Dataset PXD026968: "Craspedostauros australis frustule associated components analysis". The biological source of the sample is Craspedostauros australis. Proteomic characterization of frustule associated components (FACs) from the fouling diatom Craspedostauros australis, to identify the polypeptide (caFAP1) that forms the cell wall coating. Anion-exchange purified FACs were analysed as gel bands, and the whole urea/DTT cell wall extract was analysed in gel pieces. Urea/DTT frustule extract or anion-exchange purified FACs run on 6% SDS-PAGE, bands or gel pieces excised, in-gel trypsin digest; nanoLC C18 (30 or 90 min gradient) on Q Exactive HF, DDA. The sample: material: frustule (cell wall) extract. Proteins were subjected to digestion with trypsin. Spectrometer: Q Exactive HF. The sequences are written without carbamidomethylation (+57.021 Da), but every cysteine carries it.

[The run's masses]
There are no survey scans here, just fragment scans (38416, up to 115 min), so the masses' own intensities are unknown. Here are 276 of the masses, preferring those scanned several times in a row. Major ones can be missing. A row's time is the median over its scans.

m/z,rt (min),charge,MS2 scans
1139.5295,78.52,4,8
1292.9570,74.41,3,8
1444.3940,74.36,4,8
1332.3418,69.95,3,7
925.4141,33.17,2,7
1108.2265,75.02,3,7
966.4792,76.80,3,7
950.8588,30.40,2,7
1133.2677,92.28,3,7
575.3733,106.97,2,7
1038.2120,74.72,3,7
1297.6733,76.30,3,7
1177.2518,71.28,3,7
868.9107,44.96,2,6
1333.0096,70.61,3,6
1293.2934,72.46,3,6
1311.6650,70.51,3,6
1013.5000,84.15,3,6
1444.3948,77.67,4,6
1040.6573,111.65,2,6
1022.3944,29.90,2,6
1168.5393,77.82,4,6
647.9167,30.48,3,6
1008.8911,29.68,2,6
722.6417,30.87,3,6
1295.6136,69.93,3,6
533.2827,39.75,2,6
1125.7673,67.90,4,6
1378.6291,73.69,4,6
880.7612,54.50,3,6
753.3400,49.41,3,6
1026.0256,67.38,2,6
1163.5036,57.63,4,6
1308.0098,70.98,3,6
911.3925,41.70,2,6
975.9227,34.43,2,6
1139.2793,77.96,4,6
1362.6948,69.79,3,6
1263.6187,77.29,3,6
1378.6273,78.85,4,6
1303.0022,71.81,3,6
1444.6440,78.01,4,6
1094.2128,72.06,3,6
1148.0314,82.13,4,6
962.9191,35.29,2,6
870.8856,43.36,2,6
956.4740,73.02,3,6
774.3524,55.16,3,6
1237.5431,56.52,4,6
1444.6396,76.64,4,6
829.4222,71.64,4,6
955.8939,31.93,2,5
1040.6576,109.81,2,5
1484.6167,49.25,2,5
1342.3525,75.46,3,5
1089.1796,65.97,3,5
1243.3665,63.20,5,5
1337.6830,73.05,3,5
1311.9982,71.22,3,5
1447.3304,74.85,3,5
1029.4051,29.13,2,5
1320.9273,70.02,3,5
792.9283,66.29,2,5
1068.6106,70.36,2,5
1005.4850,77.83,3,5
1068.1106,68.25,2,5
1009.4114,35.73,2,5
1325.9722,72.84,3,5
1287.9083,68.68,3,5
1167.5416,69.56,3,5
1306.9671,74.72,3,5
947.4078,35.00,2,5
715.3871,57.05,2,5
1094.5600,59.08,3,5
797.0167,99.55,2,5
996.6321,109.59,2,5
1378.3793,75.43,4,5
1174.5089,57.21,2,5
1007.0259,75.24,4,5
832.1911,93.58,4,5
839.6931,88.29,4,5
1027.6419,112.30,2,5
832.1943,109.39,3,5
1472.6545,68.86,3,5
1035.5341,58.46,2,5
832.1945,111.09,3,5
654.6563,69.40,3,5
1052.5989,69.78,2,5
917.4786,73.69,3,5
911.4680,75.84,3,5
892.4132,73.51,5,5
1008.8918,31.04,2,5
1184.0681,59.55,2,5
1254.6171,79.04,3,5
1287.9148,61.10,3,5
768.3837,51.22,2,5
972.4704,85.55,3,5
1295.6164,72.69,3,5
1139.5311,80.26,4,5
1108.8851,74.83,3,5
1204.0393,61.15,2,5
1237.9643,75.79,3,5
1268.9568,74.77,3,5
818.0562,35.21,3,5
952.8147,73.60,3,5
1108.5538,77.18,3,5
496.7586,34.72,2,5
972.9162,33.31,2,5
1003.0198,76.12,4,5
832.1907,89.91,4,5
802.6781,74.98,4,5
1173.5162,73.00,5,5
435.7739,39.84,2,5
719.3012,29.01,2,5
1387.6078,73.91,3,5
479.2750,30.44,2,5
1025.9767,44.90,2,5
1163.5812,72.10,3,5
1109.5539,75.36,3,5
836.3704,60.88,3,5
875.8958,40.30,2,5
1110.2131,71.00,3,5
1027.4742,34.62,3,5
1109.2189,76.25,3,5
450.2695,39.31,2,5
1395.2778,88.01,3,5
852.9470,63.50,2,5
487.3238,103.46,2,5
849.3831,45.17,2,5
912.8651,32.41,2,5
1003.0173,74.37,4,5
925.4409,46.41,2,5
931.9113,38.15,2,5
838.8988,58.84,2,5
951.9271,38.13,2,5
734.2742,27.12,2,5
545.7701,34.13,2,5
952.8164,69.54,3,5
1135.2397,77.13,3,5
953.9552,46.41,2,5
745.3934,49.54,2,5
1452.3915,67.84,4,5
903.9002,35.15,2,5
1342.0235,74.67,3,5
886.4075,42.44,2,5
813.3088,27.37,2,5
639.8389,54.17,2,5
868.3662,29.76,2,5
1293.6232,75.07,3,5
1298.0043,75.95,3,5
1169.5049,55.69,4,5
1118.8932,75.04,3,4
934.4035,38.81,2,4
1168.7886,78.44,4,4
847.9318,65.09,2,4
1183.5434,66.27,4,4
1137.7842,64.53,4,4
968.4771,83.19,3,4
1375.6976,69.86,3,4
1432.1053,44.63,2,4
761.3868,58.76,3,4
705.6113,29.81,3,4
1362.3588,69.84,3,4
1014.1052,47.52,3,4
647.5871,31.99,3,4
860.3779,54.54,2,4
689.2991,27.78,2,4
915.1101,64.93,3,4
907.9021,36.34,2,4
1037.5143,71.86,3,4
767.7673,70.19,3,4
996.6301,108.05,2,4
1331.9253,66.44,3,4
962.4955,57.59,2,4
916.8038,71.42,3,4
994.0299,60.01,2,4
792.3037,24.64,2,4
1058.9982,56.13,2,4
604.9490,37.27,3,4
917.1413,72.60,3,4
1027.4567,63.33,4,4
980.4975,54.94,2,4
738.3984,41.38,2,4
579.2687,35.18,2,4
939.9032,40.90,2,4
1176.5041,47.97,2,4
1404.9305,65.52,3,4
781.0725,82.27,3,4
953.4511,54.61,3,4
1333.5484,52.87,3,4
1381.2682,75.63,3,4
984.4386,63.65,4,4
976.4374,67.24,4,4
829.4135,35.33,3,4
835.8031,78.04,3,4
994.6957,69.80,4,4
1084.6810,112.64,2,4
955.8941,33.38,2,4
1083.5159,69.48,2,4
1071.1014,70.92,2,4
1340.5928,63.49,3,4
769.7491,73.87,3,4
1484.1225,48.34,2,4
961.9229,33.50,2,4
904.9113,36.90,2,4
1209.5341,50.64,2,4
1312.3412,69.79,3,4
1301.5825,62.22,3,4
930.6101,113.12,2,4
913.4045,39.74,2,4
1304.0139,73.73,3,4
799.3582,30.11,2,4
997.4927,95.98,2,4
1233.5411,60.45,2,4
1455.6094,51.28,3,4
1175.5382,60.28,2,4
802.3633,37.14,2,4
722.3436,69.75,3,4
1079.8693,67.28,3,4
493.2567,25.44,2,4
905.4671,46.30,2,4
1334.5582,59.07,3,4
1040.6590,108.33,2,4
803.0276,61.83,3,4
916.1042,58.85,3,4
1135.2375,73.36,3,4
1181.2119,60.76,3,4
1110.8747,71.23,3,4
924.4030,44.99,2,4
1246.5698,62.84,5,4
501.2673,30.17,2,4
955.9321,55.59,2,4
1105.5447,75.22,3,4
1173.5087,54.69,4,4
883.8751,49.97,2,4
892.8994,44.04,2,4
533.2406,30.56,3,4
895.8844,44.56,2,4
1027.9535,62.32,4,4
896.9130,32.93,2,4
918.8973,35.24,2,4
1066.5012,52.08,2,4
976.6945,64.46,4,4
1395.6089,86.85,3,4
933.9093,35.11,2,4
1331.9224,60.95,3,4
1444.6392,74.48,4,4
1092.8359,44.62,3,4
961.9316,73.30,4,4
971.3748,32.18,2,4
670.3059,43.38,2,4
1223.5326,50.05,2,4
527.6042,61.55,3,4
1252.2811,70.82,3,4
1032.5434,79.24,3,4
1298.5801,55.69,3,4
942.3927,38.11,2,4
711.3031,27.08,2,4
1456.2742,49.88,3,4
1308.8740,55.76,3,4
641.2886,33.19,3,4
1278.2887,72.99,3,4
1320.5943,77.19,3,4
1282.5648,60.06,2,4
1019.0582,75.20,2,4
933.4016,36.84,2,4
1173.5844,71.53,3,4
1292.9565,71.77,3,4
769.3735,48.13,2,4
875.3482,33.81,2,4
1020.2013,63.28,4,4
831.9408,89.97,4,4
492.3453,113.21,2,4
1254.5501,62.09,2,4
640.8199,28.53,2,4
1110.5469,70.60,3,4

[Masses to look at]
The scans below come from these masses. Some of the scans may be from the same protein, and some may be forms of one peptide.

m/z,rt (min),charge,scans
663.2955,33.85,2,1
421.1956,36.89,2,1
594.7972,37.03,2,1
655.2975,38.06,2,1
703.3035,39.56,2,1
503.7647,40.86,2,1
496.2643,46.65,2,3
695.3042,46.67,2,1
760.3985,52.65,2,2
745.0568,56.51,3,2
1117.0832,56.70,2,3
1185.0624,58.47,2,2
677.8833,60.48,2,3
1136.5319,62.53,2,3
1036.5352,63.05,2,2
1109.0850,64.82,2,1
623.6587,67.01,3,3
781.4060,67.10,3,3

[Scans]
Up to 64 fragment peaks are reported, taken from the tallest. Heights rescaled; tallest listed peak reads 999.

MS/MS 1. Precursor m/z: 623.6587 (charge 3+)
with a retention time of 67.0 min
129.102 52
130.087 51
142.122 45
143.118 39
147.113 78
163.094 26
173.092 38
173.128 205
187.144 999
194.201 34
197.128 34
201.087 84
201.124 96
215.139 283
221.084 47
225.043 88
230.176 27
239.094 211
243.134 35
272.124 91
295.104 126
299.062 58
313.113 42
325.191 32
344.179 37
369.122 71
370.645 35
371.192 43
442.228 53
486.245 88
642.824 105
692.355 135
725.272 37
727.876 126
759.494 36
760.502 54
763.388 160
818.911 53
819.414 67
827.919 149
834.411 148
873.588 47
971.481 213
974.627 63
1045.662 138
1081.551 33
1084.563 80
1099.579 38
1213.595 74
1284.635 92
Leading candidate: TIEAAVAEIHAAESSLEK (very high, 99%)
Source protein: GS catalytic domain-containing protein (CAUS1442_LOCUS2301, A0A7R9WNK5)
What each peak is:
* 129.102 = y1-H2O
* 130.087 = y1-NH3
* 147.113 = y1
* 173.092 = internal EA-CO
* 173.128 = internal SL-CO
* 187.144 = a2
* 197.128 = b2-H2O
* 201.087 = internal EA
* 201.124 = internal SL
* 215.139 = b2
* 243.134 = internal IE
* 272.124 = internal EAA
* 344.179 = b3
* 371.192 = internal EAAV
* 486.245 = y9++
* 642.824 = y12++
* 692.355 = y6
* 727.876 = y14++
* 763.388 = y7
* 818.911 = y16-H2O++
* 819.414 = y16-NH3++
* 827.919 = y16++
* 834.411 = y8
* 971.481 = y9
* 1084.563 = y10
* 1213.595 = y11
* 1284.635 = y12

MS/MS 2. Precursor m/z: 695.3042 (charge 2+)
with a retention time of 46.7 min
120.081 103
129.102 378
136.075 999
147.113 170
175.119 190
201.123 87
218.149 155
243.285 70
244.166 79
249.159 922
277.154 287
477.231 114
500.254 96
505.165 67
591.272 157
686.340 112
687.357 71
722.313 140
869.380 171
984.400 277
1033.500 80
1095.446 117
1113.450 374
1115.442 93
Leading candidate: YLEDFMNGSDAK (very high, 99%)
Source protein: GS catalytic domain-containing protein (CAUS1442_LOCUS2301, A0A7R9WNK5)
What each peak is:
* 120.081 = imm. F
* 129.102 = y1-H2O
* 136.075 = imm. Y
* 147.113 = y1
* 201.123 = y2-NH3
* 218.149 = y2
* 249.159 = a2
* 277.154 = b2
* 477.231 = y5
* 591.272 = y6
* 722.313 = y7
* 869.380 = y8
* 984.400 = y9
* 1095.446 = y10-H2O
* 1113.450 = y10

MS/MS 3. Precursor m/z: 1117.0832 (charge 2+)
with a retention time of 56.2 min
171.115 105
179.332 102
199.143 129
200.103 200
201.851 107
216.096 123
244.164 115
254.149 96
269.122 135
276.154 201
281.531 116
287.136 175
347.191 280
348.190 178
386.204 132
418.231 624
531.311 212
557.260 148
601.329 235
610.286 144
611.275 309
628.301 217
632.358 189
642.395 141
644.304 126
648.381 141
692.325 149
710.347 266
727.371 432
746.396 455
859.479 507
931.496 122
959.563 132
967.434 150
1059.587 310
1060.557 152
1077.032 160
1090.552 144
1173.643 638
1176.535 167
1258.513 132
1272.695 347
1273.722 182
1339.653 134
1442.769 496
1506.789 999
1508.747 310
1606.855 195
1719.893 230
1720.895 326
Leading candidate: AVGSAQNVSM[Oxidation]VNTVLNTIAAEK (very high, 99%)
Source protein: GS catalytic domain-containing protein (CAUS1442_LOCUS2301, A0A7R9WNK5)
What each peak is:
* 171.115 = b2
* 200.103 = internal AQ
* 216.096 = internal NT
* 269.122 = internal SAQ-H2O
* 276.154 = y2
* 287.136 = internal SAQ
* 347.191 = y3
* 386.204 = b5
* 418.231 = y4
* 531.311 = y5
* 610.286 = b7-H2O
* 611.275 = b7-NH3
* 628.301 = b7
* 632.358 = y6
* 710.347 = b8-NH3
* 727.371 = b8
* 746.396 = y7
* 859.479 = y8
* 1059.587 = y10
* 1173.643 = y11
* 1272.695 = y12
* 1506.789 = y14
* 1719.893 = y16
* 1720.895 = y16 isotope

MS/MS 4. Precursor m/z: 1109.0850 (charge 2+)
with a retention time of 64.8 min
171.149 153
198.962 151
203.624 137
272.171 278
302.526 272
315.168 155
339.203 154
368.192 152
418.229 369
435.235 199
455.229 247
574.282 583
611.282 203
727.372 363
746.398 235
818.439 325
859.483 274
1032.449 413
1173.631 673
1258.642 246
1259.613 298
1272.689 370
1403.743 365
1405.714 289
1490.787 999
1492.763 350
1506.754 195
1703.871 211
Relative to scan 3, this peptide measures about 16.00 Da lighter. Shared peaks include that scan's b8, y4, y7, y8 and y11. Shifted by that mass: that scan's y14 to 1490.787, y16 to 1703.871.
Leading candidate: AVGSAQNVSMVNTVLNTIAAEK (high, 90%)
Source protein: GS catalytic domain-containing protein (CAUS1442_LOCUS2301, A0A7R9WNK5)
What each peak is:
* 315.168 = b4
* 368.192 = b5-H2O
* 418.229 = y4
* 611.282 = b7-NH3
* 727.372 = b8
* 746.398 = y7
* 859.483 = y8
* 1173.631 = y11
* 1259.613 = b13
* 1403.743 = y13
* 1490.787 = y14
* 1703.871 = y16

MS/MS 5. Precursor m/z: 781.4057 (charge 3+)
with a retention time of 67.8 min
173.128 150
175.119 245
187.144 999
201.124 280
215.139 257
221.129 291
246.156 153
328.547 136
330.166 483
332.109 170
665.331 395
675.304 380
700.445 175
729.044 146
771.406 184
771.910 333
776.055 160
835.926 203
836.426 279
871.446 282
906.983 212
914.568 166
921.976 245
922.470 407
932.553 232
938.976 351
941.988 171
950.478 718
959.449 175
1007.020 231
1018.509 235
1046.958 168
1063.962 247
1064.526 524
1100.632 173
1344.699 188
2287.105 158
Leading candidate: TLDLGTAEVLPFEVPAEDRNR (high, 90%)
Source protein: GS catalytic domain-containing protein (CAUS1442_LOCUS2301, A0A7R9WNK5)
What each peak is:
* 175.119 = y1
* 187.144 = a2
* 215.139 = b2
* 330.166 = b3
* 665.331 = y11++
* 771.406 = y13++
* 771.910 = y13++ isotope
* 835.926 = y14++
* 836.426 = y14++ isotope
* 871.446 = y15++
* 921.976 = y16++
* 922.470 = y16++ isotope
* 950.478 = y17++
* 1007.020 = y18++
* 1018.509 = b19-H2O++
* 1064.526 = y19++

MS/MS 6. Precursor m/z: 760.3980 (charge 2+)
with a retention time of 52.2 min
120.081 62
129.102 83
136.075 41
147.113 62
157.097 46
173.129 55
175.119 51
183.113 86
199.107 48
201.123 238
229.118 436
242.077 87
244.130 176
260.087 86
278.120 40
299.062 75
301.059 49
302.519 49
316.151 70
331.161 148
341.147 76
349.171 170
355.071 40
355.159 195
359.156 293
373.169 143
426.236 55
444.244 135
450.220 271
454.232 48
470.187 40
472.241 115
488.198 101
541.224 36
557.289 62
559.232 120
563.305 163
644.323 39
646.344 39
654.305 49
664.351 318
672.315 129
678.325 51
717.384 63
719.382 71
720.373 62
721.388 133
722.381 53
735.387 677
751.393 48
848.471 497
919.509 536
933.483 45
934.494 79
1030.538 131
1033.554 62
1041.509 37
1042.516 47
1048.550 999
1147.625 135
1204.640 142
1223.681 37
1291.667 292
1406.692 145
Leading candidate: IDSGVEAIATLTSDK (very high, 99%)
Source protein: GS catalytic domain-containing protein (CAUS1442_LOCUS2301, A0A7R9WNK5)
What each peak is:
* 129.102 = y1-H2O
* 147.113 = y1
* 157.097 = internal GV
* 201.123 = a2
* 229.118 = b2
* 242.077 = internal DSG-H2O
* 244.130 = y2-H2O
* 260.087 = internal DSG
* 316.151 = b3
* 331.161 = y3-H2O
* 349.171 = y3
* 355.159 = b4-H2O
* 359.156 = internal DSGV
* 373.169 = b4
* 444.244 = a5
* 450.220 = y4
* 454.232 = b5-H2O
* 472.241 = b5
* 563.305 = y5
* 644.323 = a7
* 646.344 = y13++
* 654.305 = b7-H2O
* 664.351 = y6
* 672.315 = b7
* 717.384 = y7-H2O
* 735.387 = y7
* 751.393 = parent-H2O++
* 848.471 = y8
* 919.509 = y9
* 1030.538 = y10-H2O
* 1048.550 = y10
* 1147.625 = y11
* 1204.640 = y12
* 1291.667 = y13
* 1406.692 = y14

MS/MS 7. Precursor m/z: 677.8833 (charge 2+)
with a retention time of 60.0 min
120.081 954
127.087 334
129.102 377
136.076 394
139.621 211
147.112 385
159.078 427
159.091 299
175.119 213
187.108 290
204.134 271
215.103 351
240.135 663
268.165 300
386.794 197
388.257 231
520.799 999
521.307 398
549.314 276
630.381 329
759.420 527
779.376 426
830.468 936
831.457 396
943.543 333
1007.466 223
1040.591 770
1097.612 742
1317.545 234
Leading candidate: ASVGPLAELEAAVK (very high, 99%)
Source protein: GS catalytic domain-containing protein (CAUS1442_LOCUS2301, A0A7R9WNK5)
What each peak is:
* 129.102 = y1-H2O
* 147.112 = y1
* 159.078 = b2
* 187.108 = internal SV
* 240.135 = b3-H2O
* 268.165 = internal GPL
* 388.257 = y4
* 520.799 = y10++
* 549.314 = y11++
* 630.381 = y6
* 759.420 = y7
* 830.468 = y8
* 943.543 = y9
* 1040.591 = y10
* 1097.612 = y11

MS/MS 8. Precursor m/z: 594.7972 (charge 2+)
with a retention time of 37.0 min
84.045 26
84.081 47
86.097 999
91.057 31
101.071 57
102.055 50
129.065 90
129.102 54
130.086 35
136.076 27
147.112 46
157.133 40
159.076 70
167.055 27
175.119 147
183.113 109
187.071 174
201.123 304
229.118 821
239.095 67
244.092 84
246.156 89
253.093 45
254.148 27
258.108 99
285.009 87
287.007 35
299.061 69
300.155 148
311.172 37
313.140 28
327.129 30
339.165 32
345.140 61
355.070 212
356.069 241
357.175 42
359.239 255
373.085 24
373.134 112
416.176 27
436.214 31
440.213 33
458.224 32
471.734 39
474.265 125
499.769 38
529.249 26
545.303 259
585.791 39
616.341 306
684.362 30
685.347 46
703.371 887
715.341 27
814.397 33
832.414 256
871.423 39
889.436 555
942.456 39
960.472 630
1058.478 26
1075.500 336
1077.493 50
Leading candidate: IDAGESAADIAR (very high, 99%)
Source protein: GS catalytic domain-containing protein (CAUS1442_LOCUS2301, A0A7R9WNK5)
What each peak is:
* 84.045 = imm. E-H2O
* 86.097 = imm. L/I
* 101.071 = internal AG-CO
* 102.055 = imm. E
* 129.065 = internal AG
* 159.076 = internal SA
* 175.119 = y1
* 187.071 = internal DA
* 201.123 = a2
* 229.118 = b2
* 244.092 = internal DAG
* 246.156 = y2
* 258.108 = internal AGE
* 300.155 = b3
* 339.165 = b4-H2O
* 345.140 = internal AGES
* 357.175 = b4
* 359.239 = y3
* 373.134 = internal DAGE
* 436.214 = y9-H2O++
* 471.734 = y10-H2O++
* 474.265 = y4
* 529.249 = y11-H2O++
* 545.303 = y5
* 585.791 = parent-H2O++
* 616.341 = y6
* 703.371 = y7
* 814.397 = y8-H2O
* 832.414 = y8
* 871.423 = y9-H2O
* 889.436 = y9
* 942.456 = y10-H2O
* 960.472 = y10
* 1058.478 = y11-NH3
* 1075.500 = y11

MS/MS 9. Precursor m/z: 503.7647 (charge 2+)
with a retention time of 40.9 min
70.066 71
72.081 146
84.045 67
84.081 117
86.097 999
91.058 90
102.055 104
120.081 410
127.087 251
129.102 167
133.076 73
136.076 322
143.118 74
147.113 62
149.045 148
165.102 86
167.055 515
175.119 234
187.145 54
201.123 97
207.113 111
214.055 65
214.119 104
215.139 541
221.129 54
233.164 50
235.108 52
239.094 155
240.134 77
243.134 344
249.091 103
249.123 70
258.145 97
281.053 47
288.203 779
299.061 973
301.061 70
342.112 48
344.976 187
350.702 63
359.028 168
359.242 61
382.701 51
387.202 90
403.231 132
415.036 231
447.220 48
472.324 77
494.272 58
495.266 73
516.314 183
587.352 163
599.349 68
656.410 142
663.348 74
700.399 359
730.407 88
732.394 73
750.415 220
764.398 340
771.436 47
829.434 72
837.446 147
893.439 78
Leading candidate: LETM[Oxidation]IDIR (high, 95%)
Source protein: GS catalytic domain-containing protein (CAUS1442_LOCUS2301, A0A7R9WNK5)
What each peak is:
* 84.045 = imm. E-H2O
* 86.097 = imm. L/I
* 102.055 = imm. E
* 175.119 = y1
* 215.139 = a2
* 243.134 = b2
* 288.203 = y2
* 350.702 = y6-CH4SO++
* 382.701 = y6++
* 403.231 = y3
* 447.220 = y7++
* 516.314 = y4
* 599.349 = y5-CH4SO
* 663.348 = y5
* 700.399 = y6-CH4SO
* 764.398 = y6
* 893.439 = y7

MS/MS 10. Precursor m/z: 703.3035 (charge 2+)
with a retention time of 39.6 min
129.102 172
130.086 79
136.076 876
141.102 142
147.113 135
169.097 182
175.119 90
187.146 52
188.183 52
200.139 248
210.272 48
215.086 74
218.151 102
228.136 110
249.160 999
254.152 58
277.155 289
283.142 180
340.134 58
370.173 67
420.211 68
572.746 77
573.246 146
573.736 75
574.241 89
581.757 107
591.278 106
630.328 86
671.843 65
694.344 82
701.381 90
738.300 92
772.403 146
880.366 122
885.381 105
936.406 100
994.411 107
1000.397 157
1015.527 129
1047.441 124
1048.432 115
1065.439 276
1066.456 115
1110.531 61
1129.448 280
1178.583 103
Compared with scan 2, this peptide measures about 16.00 Da heavier. The peaks in common include scan 2's b2, y1, y2 and y6. Shifted by that mass: scan 2's y8 to 885.381, y9 to 1000.397, y10 to 1129.448.
Leading candidate: YLEDFM[Oxidation]NGSDAK (very high, 99%)
Source protein: GS catalytic domain-containing protein (CAUS1442_LOCUS2301, A0A7R9WNK5)
What each peak is:
* 129.102 = y1-H2O
* 130.086 = y1-NH3
* 136.076 = imm. Y
* 147.113 = y1
* 200.139 = y2-H2O
* 218.151 = y2
* 249.160 = a2
* 277.155 = b2
* 420.211 = y4
* 591.278 = y6
* 885.381 = y8
* 936.406 = y9-CH4SO
* 1000.397 = y9
* 1129.448 = y10

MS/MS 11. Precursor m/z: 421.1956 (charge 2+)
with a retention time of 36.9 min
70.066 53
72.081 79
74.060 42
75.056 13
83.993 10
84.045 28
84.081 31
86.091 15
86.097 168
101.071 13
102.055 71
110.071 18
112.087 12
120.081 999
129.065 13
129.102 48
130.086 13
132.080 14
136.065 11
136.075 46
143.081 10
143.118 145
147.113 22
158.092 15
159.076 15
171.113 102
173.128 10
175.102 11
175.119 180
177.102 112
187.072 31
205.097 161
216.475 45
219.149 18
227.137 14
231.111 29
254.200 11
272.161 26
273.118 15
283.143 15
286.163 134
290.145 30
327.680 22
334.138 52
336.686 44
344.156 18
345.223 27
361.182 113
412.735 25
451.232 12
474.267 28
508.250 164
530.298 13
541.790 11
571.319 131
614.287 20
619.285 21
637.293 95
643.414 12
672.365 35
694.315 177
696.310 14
Leading candidate: FGEFADR (high, 95%)
Source protein: GS catalytic domain-containing protein (CAUS1442_LOCUS2301, A0A7R9WNK5)
What each peak is:
* 84.045 = imm. E-H2O
* 102.055 = imm. E
* 112.087 = imm. R-NH3
* 120.081 = imm. F
* 158.092 = y1-NH3
* 159.076 = internal GE-CO
* 175.119 = y1
* 177.102 = a2
* 187.072 = internal GE
* 205.097 = b2
* 273.118 = y2-NH3
* 290.145 = y2
* 334.138 = b3
* 344.156 = y3-NH3
* 361.182 = y3
* 508.250 = y4
* 619.285 = y5-H2O
* 637.293 = y5
* 694.315 = y6

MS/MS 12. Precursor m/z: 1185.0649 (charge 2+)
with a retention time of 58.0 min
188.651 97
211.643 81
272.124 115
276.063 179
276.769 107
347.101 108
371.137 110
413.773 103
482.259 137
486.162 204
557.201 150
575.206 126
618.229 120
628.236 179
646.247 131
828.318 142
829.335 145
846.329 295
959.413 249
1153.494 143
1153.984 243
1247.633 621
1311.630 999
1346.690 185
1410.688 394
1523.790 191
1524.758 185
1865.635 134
Leading candidate: EVCDAAEAIVPANM[Oxidation]WTLATYK (high, 90%)
Source protein: GS catalytic domain-containing protein (CAUS1442_LOCUS2301, A0A7R9WNK5)
What each peak is:
* 272.124 = internal AAE
* 276.063 = internal CD
* 347.101 = internal CDA
* 371.137 = b3-H2O
* 482.259 = y4
* 486.162 = b4-H2O
* 557.201 = b5-H2O
* 575.206 = b5
* 628.236 = b6-H2O
* 646.247 = b6
* 828.318 = b8-H2O
* 846.329 = b8
* 959.413 = b9
* 1247.633 = y11-CH4SO
* 1311.630 = y11
* 1410.688 = y12
* 1523.790 = y13

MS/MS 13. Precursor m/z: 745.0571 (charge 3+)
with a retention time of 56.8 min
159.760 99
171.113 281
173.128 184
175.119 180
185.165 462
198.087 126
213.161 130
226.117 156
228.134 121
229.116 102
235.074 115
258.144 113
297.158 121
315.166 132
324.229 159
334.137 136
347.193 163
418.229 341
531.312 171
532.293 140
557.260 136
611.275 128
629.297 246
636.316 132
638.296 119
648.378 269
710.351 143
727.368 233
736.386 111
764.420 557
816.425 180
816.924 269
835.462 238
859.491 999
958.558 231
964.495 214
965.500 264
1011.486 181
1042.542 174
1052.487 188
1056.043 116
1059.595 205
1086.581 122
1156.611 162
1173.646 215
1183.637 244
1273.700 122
The same neutral mass as scan 3, in a different charge state. Recurring here: that scan's b2, b8, y3, y4, y5, y8, y10 and y11.
Leading candidate: AVGSAQNVSM[Oxidation]VNTVLNTIAAEK (very high, 99%)
Source protein: GS catalytic domain-containing protein (CAUS1442_LOCUS2301, A0A7R9WNK5)
What each peak is:
* 171.113 = b2
* 228.134 = b3
* 258.144 = y2-H2O
* 297.158 = b4-H2O
* 315.166 = b4
* 347.193 = y3
* 418.229 = y4
* 531.312 = y5
* 611.275 = b7-NH3
* 710.351 = b8-NH3
* 727.368 = b8
* 859.491 = y8
* 958.558 = y9
* 1059.595 = y10
* 1156.611 = y11-NH3
* 1173.646 = y11

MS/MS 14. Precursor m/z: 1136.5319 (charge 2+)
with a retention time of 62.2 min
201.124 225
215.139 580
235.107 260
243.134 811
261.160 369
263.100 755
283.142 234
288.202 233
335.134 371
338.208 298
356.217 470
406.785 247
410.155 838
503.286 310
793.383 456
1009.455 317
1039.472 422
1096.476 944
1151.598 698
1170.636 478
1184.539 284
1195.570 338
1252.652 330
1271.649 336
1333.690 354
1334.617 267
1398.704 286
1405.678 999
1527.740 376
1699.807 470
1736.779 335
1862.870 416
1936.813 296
Leading candidate: ELLFLDTHTVTQENGYFDE via the M+1 peak (moderate, 65%) / ELLFLDTHTVTQEN[Deamidated]GYFDE (very low, 25%)
A deamidated peptide is hard to tell from a heavier isotope of the unmodified one.
Source protein: GS catalytic domain-containing protein (CAUS1442_LOCUS2301, A0A7R9WNK5)
What each peak is for the first candidate:
* 215.139 = a2
* 243.134 = b2
* 335.134 = internal NGY
* 338.208 = b3-H2O
* 356.217 = b3
* 410.155 = y3
* 503.286 = b4
* 1151.598 = b10-H2O
* 1252.652 = b11-H2O

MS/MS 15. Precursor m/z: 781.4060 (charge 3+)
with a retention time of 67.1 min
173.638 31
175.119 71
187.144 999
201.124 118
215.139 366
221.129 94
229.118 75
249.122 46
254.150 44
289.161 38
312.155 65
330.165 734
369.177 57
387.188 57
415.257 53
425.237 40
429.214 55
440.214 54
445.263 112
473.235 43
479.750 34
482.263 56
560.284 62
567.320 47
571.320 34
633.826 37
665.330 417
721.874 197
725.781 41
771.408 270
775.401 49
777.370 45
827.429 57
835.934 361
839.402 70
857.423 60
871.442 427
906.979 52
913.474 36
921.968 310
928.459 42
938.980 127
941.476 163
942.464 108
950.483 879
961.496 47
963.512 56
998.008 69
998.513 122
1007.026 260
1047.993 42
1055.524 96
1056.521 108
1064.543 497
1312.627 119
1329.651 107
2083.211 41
The same precursor as scan 5. Recurring here: that scan's y11++, y13++, y14++, y15++, y16++, y17++, y18++ and y19++.
Leading candidate: TLDLGTAEVLPFEVPAEDRNR (very high, 99%)
Source protein: GS catalytic domain-containing protein (CAUS1442_LOCUS2301, A0A7R9WNK5)
What each peak is:
* 175.119 = y1
* 187.144 = a2
* 201.124 = internal LD-CO
* 215.139 = b2
* 229.118 = internal LD
* 289.161 = y2
* 312.155 = b3-H2O
* 330.165 = b3
* 387.188 = internal DLGT
* 425.237 = b4-H2O
* 429.214 = y7++
* 445.263 = y3
* 482.263 = b5-H2O
* 560.284 = y4
* 665.330 = y11++
* 721.874 = y12++
* 771.408 = y13++
* 775.401 = parent-H2O+++
* 835.934 = y14++
* 839.402 = y7-H2O
* 857.423 = y7
* 871.442 = y15++
* 921.968 = y16++
* 941.476 = y17-H2O++
* 950.483 = y17++
* 998.008 = y18-H2O++
* 998.513 = y18-NH3++
* 1007.026 = y18++
* 1055.524 = y19-H2O++
* 1064.543 = y19++
* 1312.627 = y11-NH3
* 1329.651 = y11

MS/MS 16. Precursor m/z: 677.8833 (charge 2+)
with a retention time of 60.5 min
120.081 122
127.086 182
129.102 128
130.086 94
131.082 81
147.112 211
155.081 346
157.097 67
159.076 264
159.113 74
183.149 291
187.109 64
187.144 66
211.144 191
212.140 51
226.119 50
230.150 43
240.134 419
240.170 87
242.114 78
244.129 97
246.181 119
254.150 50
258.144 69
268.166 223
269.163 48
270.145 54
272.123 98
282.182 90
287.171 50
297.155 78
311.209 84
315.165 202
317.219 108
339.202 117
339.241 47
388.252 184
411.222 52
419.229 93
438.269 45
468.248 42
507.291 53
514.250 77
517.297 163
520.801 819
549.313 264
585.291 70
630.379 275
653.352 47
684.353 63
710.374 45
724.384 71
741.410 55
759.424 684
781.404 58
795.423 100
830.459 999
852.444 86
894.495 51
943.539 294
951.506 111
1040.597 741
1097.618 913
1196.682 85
The same precursor as scan 7. Shared peaks include scan 7's y6, y7, y8, y9, y10, y10++, y11 and y11++.
Leading candidate: ASVGPLAELEAAVK (very high, 99%)
Source protein: GS catalytic domain-containing protein (CAUS1442_LOCUS2301, A0A7R9WNK5)
What each peak is:
* 127.086 = internal GP-CO
* 129.102 = y1-H2O
* 130.086 = y1-NH3
* 131.082 = a2
* 147.112 = y1
* 155.081 = internal GP
* 157.097 = internal VG
* 159.076 = b2
* 159.113 = internal SV-CO
* 183.149 = internal PL-CO
* 187.109 = internal SV
* 211.144 = internal PL
* 226.119 = internal SVG-H2O
* 230.150 = a3
* 240.134 = b3-H2O
* 244.129 = internal SVG
* 246.181 = y2
* 254.150 = internal VGP
* 258.144 = b3
* 268.166 = internal GPL
* 272.123 = internal EAA
* 282.182 = internal PLA
* 287.171 = a4
* 297.155 = b4-H2O
* 315.165 = b4
* 317.219 = y3
* 339.202 = internal GPLA
* 388.252 = y4
* 411.222 = internal PLAE
* 507.291 = b6-H2O
* 517.297 = y5
* 520.801 = y10++
* 549.313 = y11++
* 630.379 = y6
* 653.352 = internal PLAELE
* 741.410 = y7-H2O
* 759.424 = y7
* 830.459 = y8
* 943.539 = y9
* 1040.597 = y10
* 1097.618 = y11
* 1196.682 = y12

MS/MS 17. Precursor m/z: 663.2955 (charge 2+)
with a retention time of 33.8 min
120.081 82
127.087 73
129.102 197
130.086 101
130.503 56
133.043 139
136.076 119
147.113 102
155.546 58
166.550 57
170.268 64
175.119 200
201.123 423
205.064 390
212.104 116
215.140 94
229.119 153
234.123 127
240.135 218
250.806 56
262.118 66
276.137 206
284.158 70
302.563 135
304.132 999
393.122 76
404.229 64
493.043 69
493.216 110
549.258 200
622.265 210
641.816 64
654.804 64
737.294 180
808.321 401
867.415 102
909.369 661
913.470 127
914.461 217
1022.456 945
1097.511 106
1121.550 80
Leading candidate: M[Oxidation]GVLTADECSAR (very high, 99%)
Source protein: GS catalytic domain-containing protein (CAUS1442_LOCUS2301, A0A7R9WNK5)
What each peak is:
* 133.043 = imm. C(cam)
* 175.119 = y1
* 205.064 = b2
* 215.140 = internal LT
* 240.135 = b3-CH4SO
* 276.137 = a3
* 304.132 = b3
* 493.216 = y4
* 622.265 = y5
* 737.294 = y6
* 808.321 = y7
* 909.369 = y8
* 1022.456 = y9

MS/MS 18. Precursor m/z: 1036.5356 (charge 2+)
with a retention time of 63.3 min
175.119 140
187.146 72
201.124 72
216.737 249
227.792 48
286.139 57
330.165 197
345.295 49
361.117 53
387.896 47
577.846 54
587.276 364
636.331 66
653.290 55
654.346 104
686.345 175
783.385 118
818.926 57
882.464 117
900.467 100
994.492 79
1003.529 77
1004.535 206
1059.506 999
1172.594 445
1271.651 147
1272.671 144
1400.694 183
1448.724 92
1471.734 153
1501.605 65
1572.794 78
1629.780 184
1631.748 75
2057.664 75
Relative to scan 5, this peptide measures about 270.14 Da lighter. Recurring here: that scan's b3 and y1. Moved by the same mass, divided by the ion's charge: scan 5's y13++ to 636.331 (y11++ here).
Leading candidate: TLDLGTAEVLPFEVPAEDR (very high, 99%)
Source protein: GS catalytic domain-containing protein (CAUS1442_LOCUS2301, A0A7R9WNK5)
What each peak is:
* 175.119 = y1
* 187.146 = a2
* 286.139 = internal DLG
* 330.165 = b3
* 587.276 = y5
* 636.331 = y11++
* 654.346 = b7-H2O
* 686.345 = y6
* 783.385 = b8-H2O
* 882.464 = b9-H2O
* 900.467 = b9
* 1059.506 = y9
* 1172.594 = y10
* 1271.651 = y11
* 1400.694 = y12
* 1471.734 = y13
* 1572.794 = y14
* 1629.780 = y15

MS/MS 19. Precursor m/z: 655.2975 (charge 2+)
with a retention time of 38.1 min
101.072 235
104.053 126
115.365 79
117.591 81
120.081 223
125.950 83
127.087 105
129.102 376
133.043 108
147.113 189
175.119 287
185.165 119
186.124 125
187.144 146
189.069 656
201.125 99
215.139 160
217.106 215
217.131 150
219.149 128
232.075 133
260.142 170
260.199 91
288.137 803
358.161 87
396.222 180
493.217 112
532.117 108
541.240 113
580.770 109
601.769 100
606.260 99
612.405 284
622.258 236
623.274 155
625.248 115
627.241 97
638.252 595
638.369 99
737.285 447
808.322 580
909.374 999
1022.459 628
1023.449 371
Compared with scan 17, the neutral mass is about 16.00 Da lighter. Shared peaks include scan 17's y1, y4, y5, y6, y7, y8 and y9. Shifted by that mass: scan 17's b2 to 189.069, b3 to 288.137.
Leading candidate: MGVLTADECSAR (very high, 99%)
Source protein: GS catalytic domain-containing protein (CAUS1442_LOCUS2301, A0A7R9WNK5)
What each peak is:
* 104.053 = imm. M
* 133.043 = imm. C(cam)
* 175.119 = y1
* 187.144 = internal LT-CO
* 189.069 = b2
* 215.139 = internal LT
* 260.142 = a3
* 288.137 = b3
* 493.217 = y4
* 580.770 = y11-H2O++
* 622.258 = y5
* 737.285 = y6
* 808.322 = y7
* 909.374 = y8
* 1022.459 = y9

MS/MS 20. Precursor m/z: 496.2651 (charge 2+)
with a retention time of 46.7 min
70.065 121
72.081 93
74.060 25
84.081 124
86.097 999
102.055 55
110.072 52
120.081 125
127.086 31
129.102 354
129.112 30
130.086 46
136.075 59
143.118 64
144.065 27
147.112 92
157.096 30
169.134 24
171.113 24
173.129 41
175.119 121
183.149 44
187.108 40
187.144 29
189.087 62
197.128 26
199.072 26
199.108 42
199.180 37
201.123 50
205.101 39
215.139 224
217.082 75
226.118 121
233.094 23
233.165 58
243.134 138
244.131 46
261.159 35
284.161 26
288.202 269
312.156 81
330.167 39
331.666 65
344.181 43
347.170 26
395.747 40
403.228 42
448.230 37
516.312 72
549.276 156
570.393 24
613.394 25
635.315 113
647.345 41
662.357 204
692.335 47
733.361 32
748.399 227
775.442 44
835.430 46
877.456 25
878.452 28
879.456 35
Leading candidate: LETMIDIR via the M+1 peak (high, 90%)
Source protein: GS catalytic domain-containing protein (CAUS1442_LOCUS2301, A0A7R9WNK5)
What each peak is:
* 74.060 = imm. T
* 86.097 = imm. L/I
* 102.055 = imm. E
* 129.112 = imm. R
* 175.119 = y1
* 205.101 = internal TM-CO
* 215.139 = a2
* 233.094 = internal TM
* 243.134 = b2
* 288.202 = y2
* 344.181 = b3
* 403.228 = y3
* 516.312 = y4
* 647.345 = y5
* 748.399 = y6

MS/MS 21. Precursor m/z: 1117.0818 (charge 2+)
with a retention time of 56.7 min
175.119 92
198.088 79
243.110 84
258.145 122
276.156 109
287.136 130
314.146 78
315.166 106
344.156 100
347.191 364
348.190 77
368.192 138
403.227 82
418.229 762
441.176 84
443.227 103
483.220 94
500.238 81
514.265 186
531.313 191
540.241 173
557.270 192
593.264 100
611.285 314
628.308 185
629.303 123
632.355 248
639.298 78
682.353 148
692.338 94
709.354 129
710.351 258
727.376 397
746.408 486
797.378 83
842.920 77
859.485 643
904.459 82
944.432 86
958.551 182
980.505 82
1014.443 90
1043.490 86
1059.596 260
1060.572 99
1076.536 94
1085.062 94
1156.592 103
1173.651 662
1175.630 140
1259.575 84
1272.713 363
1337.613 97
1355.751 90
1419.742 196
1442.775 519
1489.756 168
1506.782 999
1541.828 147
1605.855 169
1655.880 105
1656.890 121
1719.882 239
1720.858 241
Same neutral mass as scan 13, in a different charge state and at about the same time. Shared peaks include scan 13's b8, y3, y4, y5, y8, y9, y10 and y11.
Leading candidate: AVGSAQNVSM[Oxidation]VNTVLNTIAAEK (very high, 99%)
Source protein: GS catalytic domain-containing protein (CAUS1442_LOCUS2301, A0A7R9WNK5)
What each peak is:
* 243.110 = internal QN
* 258.145 = y2-H2O
* 276.156 = y2
* 287.136 = internal SAQ
* 314.146 = internal AQN
* 315.166 = b4
* 344.156 = internal GSAQ
* 347.191 = y3
* 368.192 = b5-H2O
* 418.229 = y4
* 514.265 = b6
* 531.313 = y5
* 611.285 = b7-NH3
* 628.308 = b7
* 632.355 = y6
* 709.354 = b8-H2O
* 710.351 = b8-NH3
* 727.376 = b8
* 746.408 = y7
* 797.378 = b9-NH3
* 859.485 = y8
* 944.432 = b10-NH3
* 958.551 = y9
* 1043.490 = b11-NH3
* 1059.596 = y10
* 1173.651 = y11
* 1272.713 = y12
* 1355.751 = y13-CH4SO
* 1419.742 = y13
* 1442.775 = y14-CH4SO
* 1489.756 = y14-NH3
* 1506.782 = y14
* 1605.855 = y15
* 1719.882 = y16

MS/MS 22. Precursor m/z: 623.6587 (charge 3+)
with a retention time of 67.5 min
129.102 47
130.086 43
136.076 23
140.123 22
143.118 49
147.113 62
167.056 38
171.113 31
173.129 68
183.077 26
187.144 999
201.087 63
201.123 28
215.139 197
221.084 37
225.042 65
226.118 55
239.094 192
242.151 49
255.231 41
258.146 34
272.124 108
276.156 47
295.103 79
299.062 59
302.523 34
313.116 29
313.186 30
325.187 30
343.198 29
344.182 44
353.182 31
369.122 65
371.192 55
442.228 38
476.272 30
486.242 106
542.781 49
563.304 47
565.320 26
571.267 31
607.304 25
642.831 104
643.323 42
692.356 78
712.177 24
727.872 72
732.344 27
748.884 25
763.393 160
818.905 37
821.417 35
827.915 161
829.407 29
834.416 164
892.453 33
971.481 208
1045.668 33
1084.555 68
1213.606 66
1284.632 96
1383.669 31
Same precursor as scan 1. The peaks in common include scan 1's y9, y9++, y10, y11, y12, y12++, y14++ and y16++.
Leading candidate: TIEAAVAEIHAAESSLEK (very high, 99%)
Source protein: GS catalytic domain-containing protein (CAUS1442_LOCUS2301, A0A7R9WNK5)
What each peak is:
* 129.102 = y1-H2O
* 130.086 = y1-NH3
* 143.118 = internal AV-CO
* 147.113 = y1
* 171.113 = internal AV
* 173.129 = internal SL-CO
* 183.077 = internal EA-H2O
* 187.144 = a2
* 201.087 = internal EA
* 201.123 = internal SL
* 215.139 = b2
* 242.151 = internal AAV
* 258.146 = y2-H2O
* 272.124 = internal EAA
* 276.156 = y2
* 313.186 = internal AAVA
* 344.182 = b3
* 371.192 = internal EAAV
* 476.272 = y4
* 486.242 = y9++
* 542.781 = y10++
* 563.304 = y5
* 607.304 = y11++
* 642.831 = y12++
* 692.356 = y6
* 727.872 = y14++
* 763.393 = y7
* 818.905 = y16-H2O++
* 827.915 = y16++
* 834.416 = y8
* 971.481 = y9
* 1084.555 = y10
* 1213.606 = y11
* 1284.632 = y12

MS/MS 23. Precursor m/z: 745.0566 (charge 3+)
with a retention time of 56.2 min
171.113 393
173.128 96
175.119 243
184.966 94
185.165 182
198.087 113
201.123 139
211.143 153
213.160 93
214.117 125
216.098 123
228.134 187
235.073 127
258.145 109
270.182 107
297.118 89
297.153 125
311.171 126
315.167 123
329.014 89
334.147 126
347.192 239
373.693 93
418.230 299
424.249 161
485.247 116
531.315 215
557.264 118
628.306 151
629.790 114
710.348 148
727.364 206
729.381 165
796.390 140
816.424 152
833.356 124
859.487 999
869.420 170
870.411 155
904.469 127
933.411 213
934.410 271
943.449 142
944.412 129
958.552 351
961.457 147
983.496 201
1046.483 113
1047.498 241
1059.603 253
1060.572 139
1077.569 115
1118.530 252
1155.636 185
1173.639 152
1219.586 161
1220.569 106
Same neutral mass as scan 21, at another charge and at about the same time. Shared peaks include scan 21's b8, y3, y4, y5, y8, y9, y10 and y11.
Leading candidate: AVGSAQNVSM[Oxidation]VNTVLNTIAAEK (very high, 99%)
Source protein: GS catalytic domain-containing protein (CAUS1442_LOCUS2301, A0A7R9WNK5)
What each peak is:
* 171.113 = b2
* 173.128 = internal TV-CO
* 185.165 = internal VL-CO
* 198.087 = internal NT-H2O
* 201.123 = internal TV
* 213.160 = internal VL
* 214.117 = internal NV
* 216.098 = internal NT
* 228.134 = b3
* 235.073 = internal SM[Oxidation]
* 258.145 = y2-H2O
* 297.153 = b4-H2O
* 315.167 = b4
* 347.192 = y3
* 418.230 = y4
* 531.315 = y5
* 628.306 = b7
* 710.348 = b8-NH3
* 727.364 = b8
* 729.381 = y7-NH3
* 796.390 = b9-H2O
* 859.487 = y8
* 944.412 = b10-NH3
* 958.552 = y9
* 1059.603 = y10
* 1155.636 = y11-H2O
* 1173.639 = y11

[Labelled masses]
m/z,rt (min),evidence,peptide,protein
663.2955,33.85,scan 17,M[Oxidation]GVLTADECSAR,GS catalytic domain-containing protein (A0A7R9WNK5)
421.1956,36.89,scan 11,FGEFADR,GS catalytic domain-containing protein (A0A7R9WNK5)
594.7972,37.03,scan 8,IDAGESAADIAR,GS catalytic domain-containing protein (A0A7R9WNK5)
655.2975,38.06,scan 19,MGVLTADECSAR,GS catalytic domain-containing protein (A0A7R9WNK5)
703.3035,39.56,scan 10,YLEDFM[Oxidation]NGSDAK,GS catalytic domain-containing protein (A0A7R9WNK5)
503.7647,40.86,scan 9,LETM[Oxidation]IDIR,GS catalytic domain-containing protein (A0A7R9WNK5)
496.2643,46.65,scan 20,LETMIDIR via the M+1 peak,GS catalytic domain-containing protein (A0A7R9WNK5)
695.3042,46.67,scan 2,YLEDFMNGSDAK,GS catalytic domain-containing protein (A0A7R9WNK5)
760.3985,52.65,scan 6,IDSGVEAIATLTSDK,GS catalytic domain-containing protein (A0A7R9WNK5)
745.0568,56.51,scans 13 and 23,AVGSAQNVSM[Oxidation]VNTVLNTIAAEK,GS catalytic domain-containing protein (A0A7R9WNK5)
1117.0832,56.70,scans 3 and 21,AVGSAQNVSM[Oxidation]VNTVLNTIAAEK,GS catalytic domain-containing protein (A0A7R9WNK5)
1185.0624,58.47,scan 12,EVCDAAEAIVPANM[Oxidation]WTLATYK,GS catalytic domain-containing protein (A0A7R9WNK5)
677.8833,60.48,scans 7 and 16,ASVGPLAELEAAVK,GS catalytic domain-containing protein (A0A7R9WNK5)
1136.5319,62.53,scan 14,ELLFLDTHTVTQENGYFDE via the M+1 peak (uncertain),GS catalytic domain-containing protein (A0A7R9WNK5)
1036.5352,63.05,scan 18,TLDLGTAEVLPFEVPAEDR,GS catalytic domain-containing protein (A0A7R9WNK5)
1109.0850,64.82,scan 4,AVGSAQNVSMVNTVLNTIAAEK,GS catalytic domain-containing protein (A0A7R9WNK5)
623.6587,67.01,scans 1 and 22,TIEAAVAEIHAAESSLEK,GS catalytic domain-containing protein (A0A7R9WNK5)
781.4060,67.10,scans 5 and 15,TLDLGTAEVLPFEVPAEDRNR,GS catalytic domain-containing protein (A0A7R9WNK5)

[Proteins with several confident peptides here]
- Scans 1, 2, 3, 4, 5, 6, 7, 8, 9, 10, 11, 12, 13, 14, 15, 16, 17, 18, 19, 20, 21, 22 and 23: 13 peptides of GS catalytic domain-containing protein (CAUS1442_LOCUS2301, A0A7R9WNK5). These scans cover residues 49-60, 67-87, 102-142, 174-188, 196-207, 241-272 and 281-328 of its 328 residues.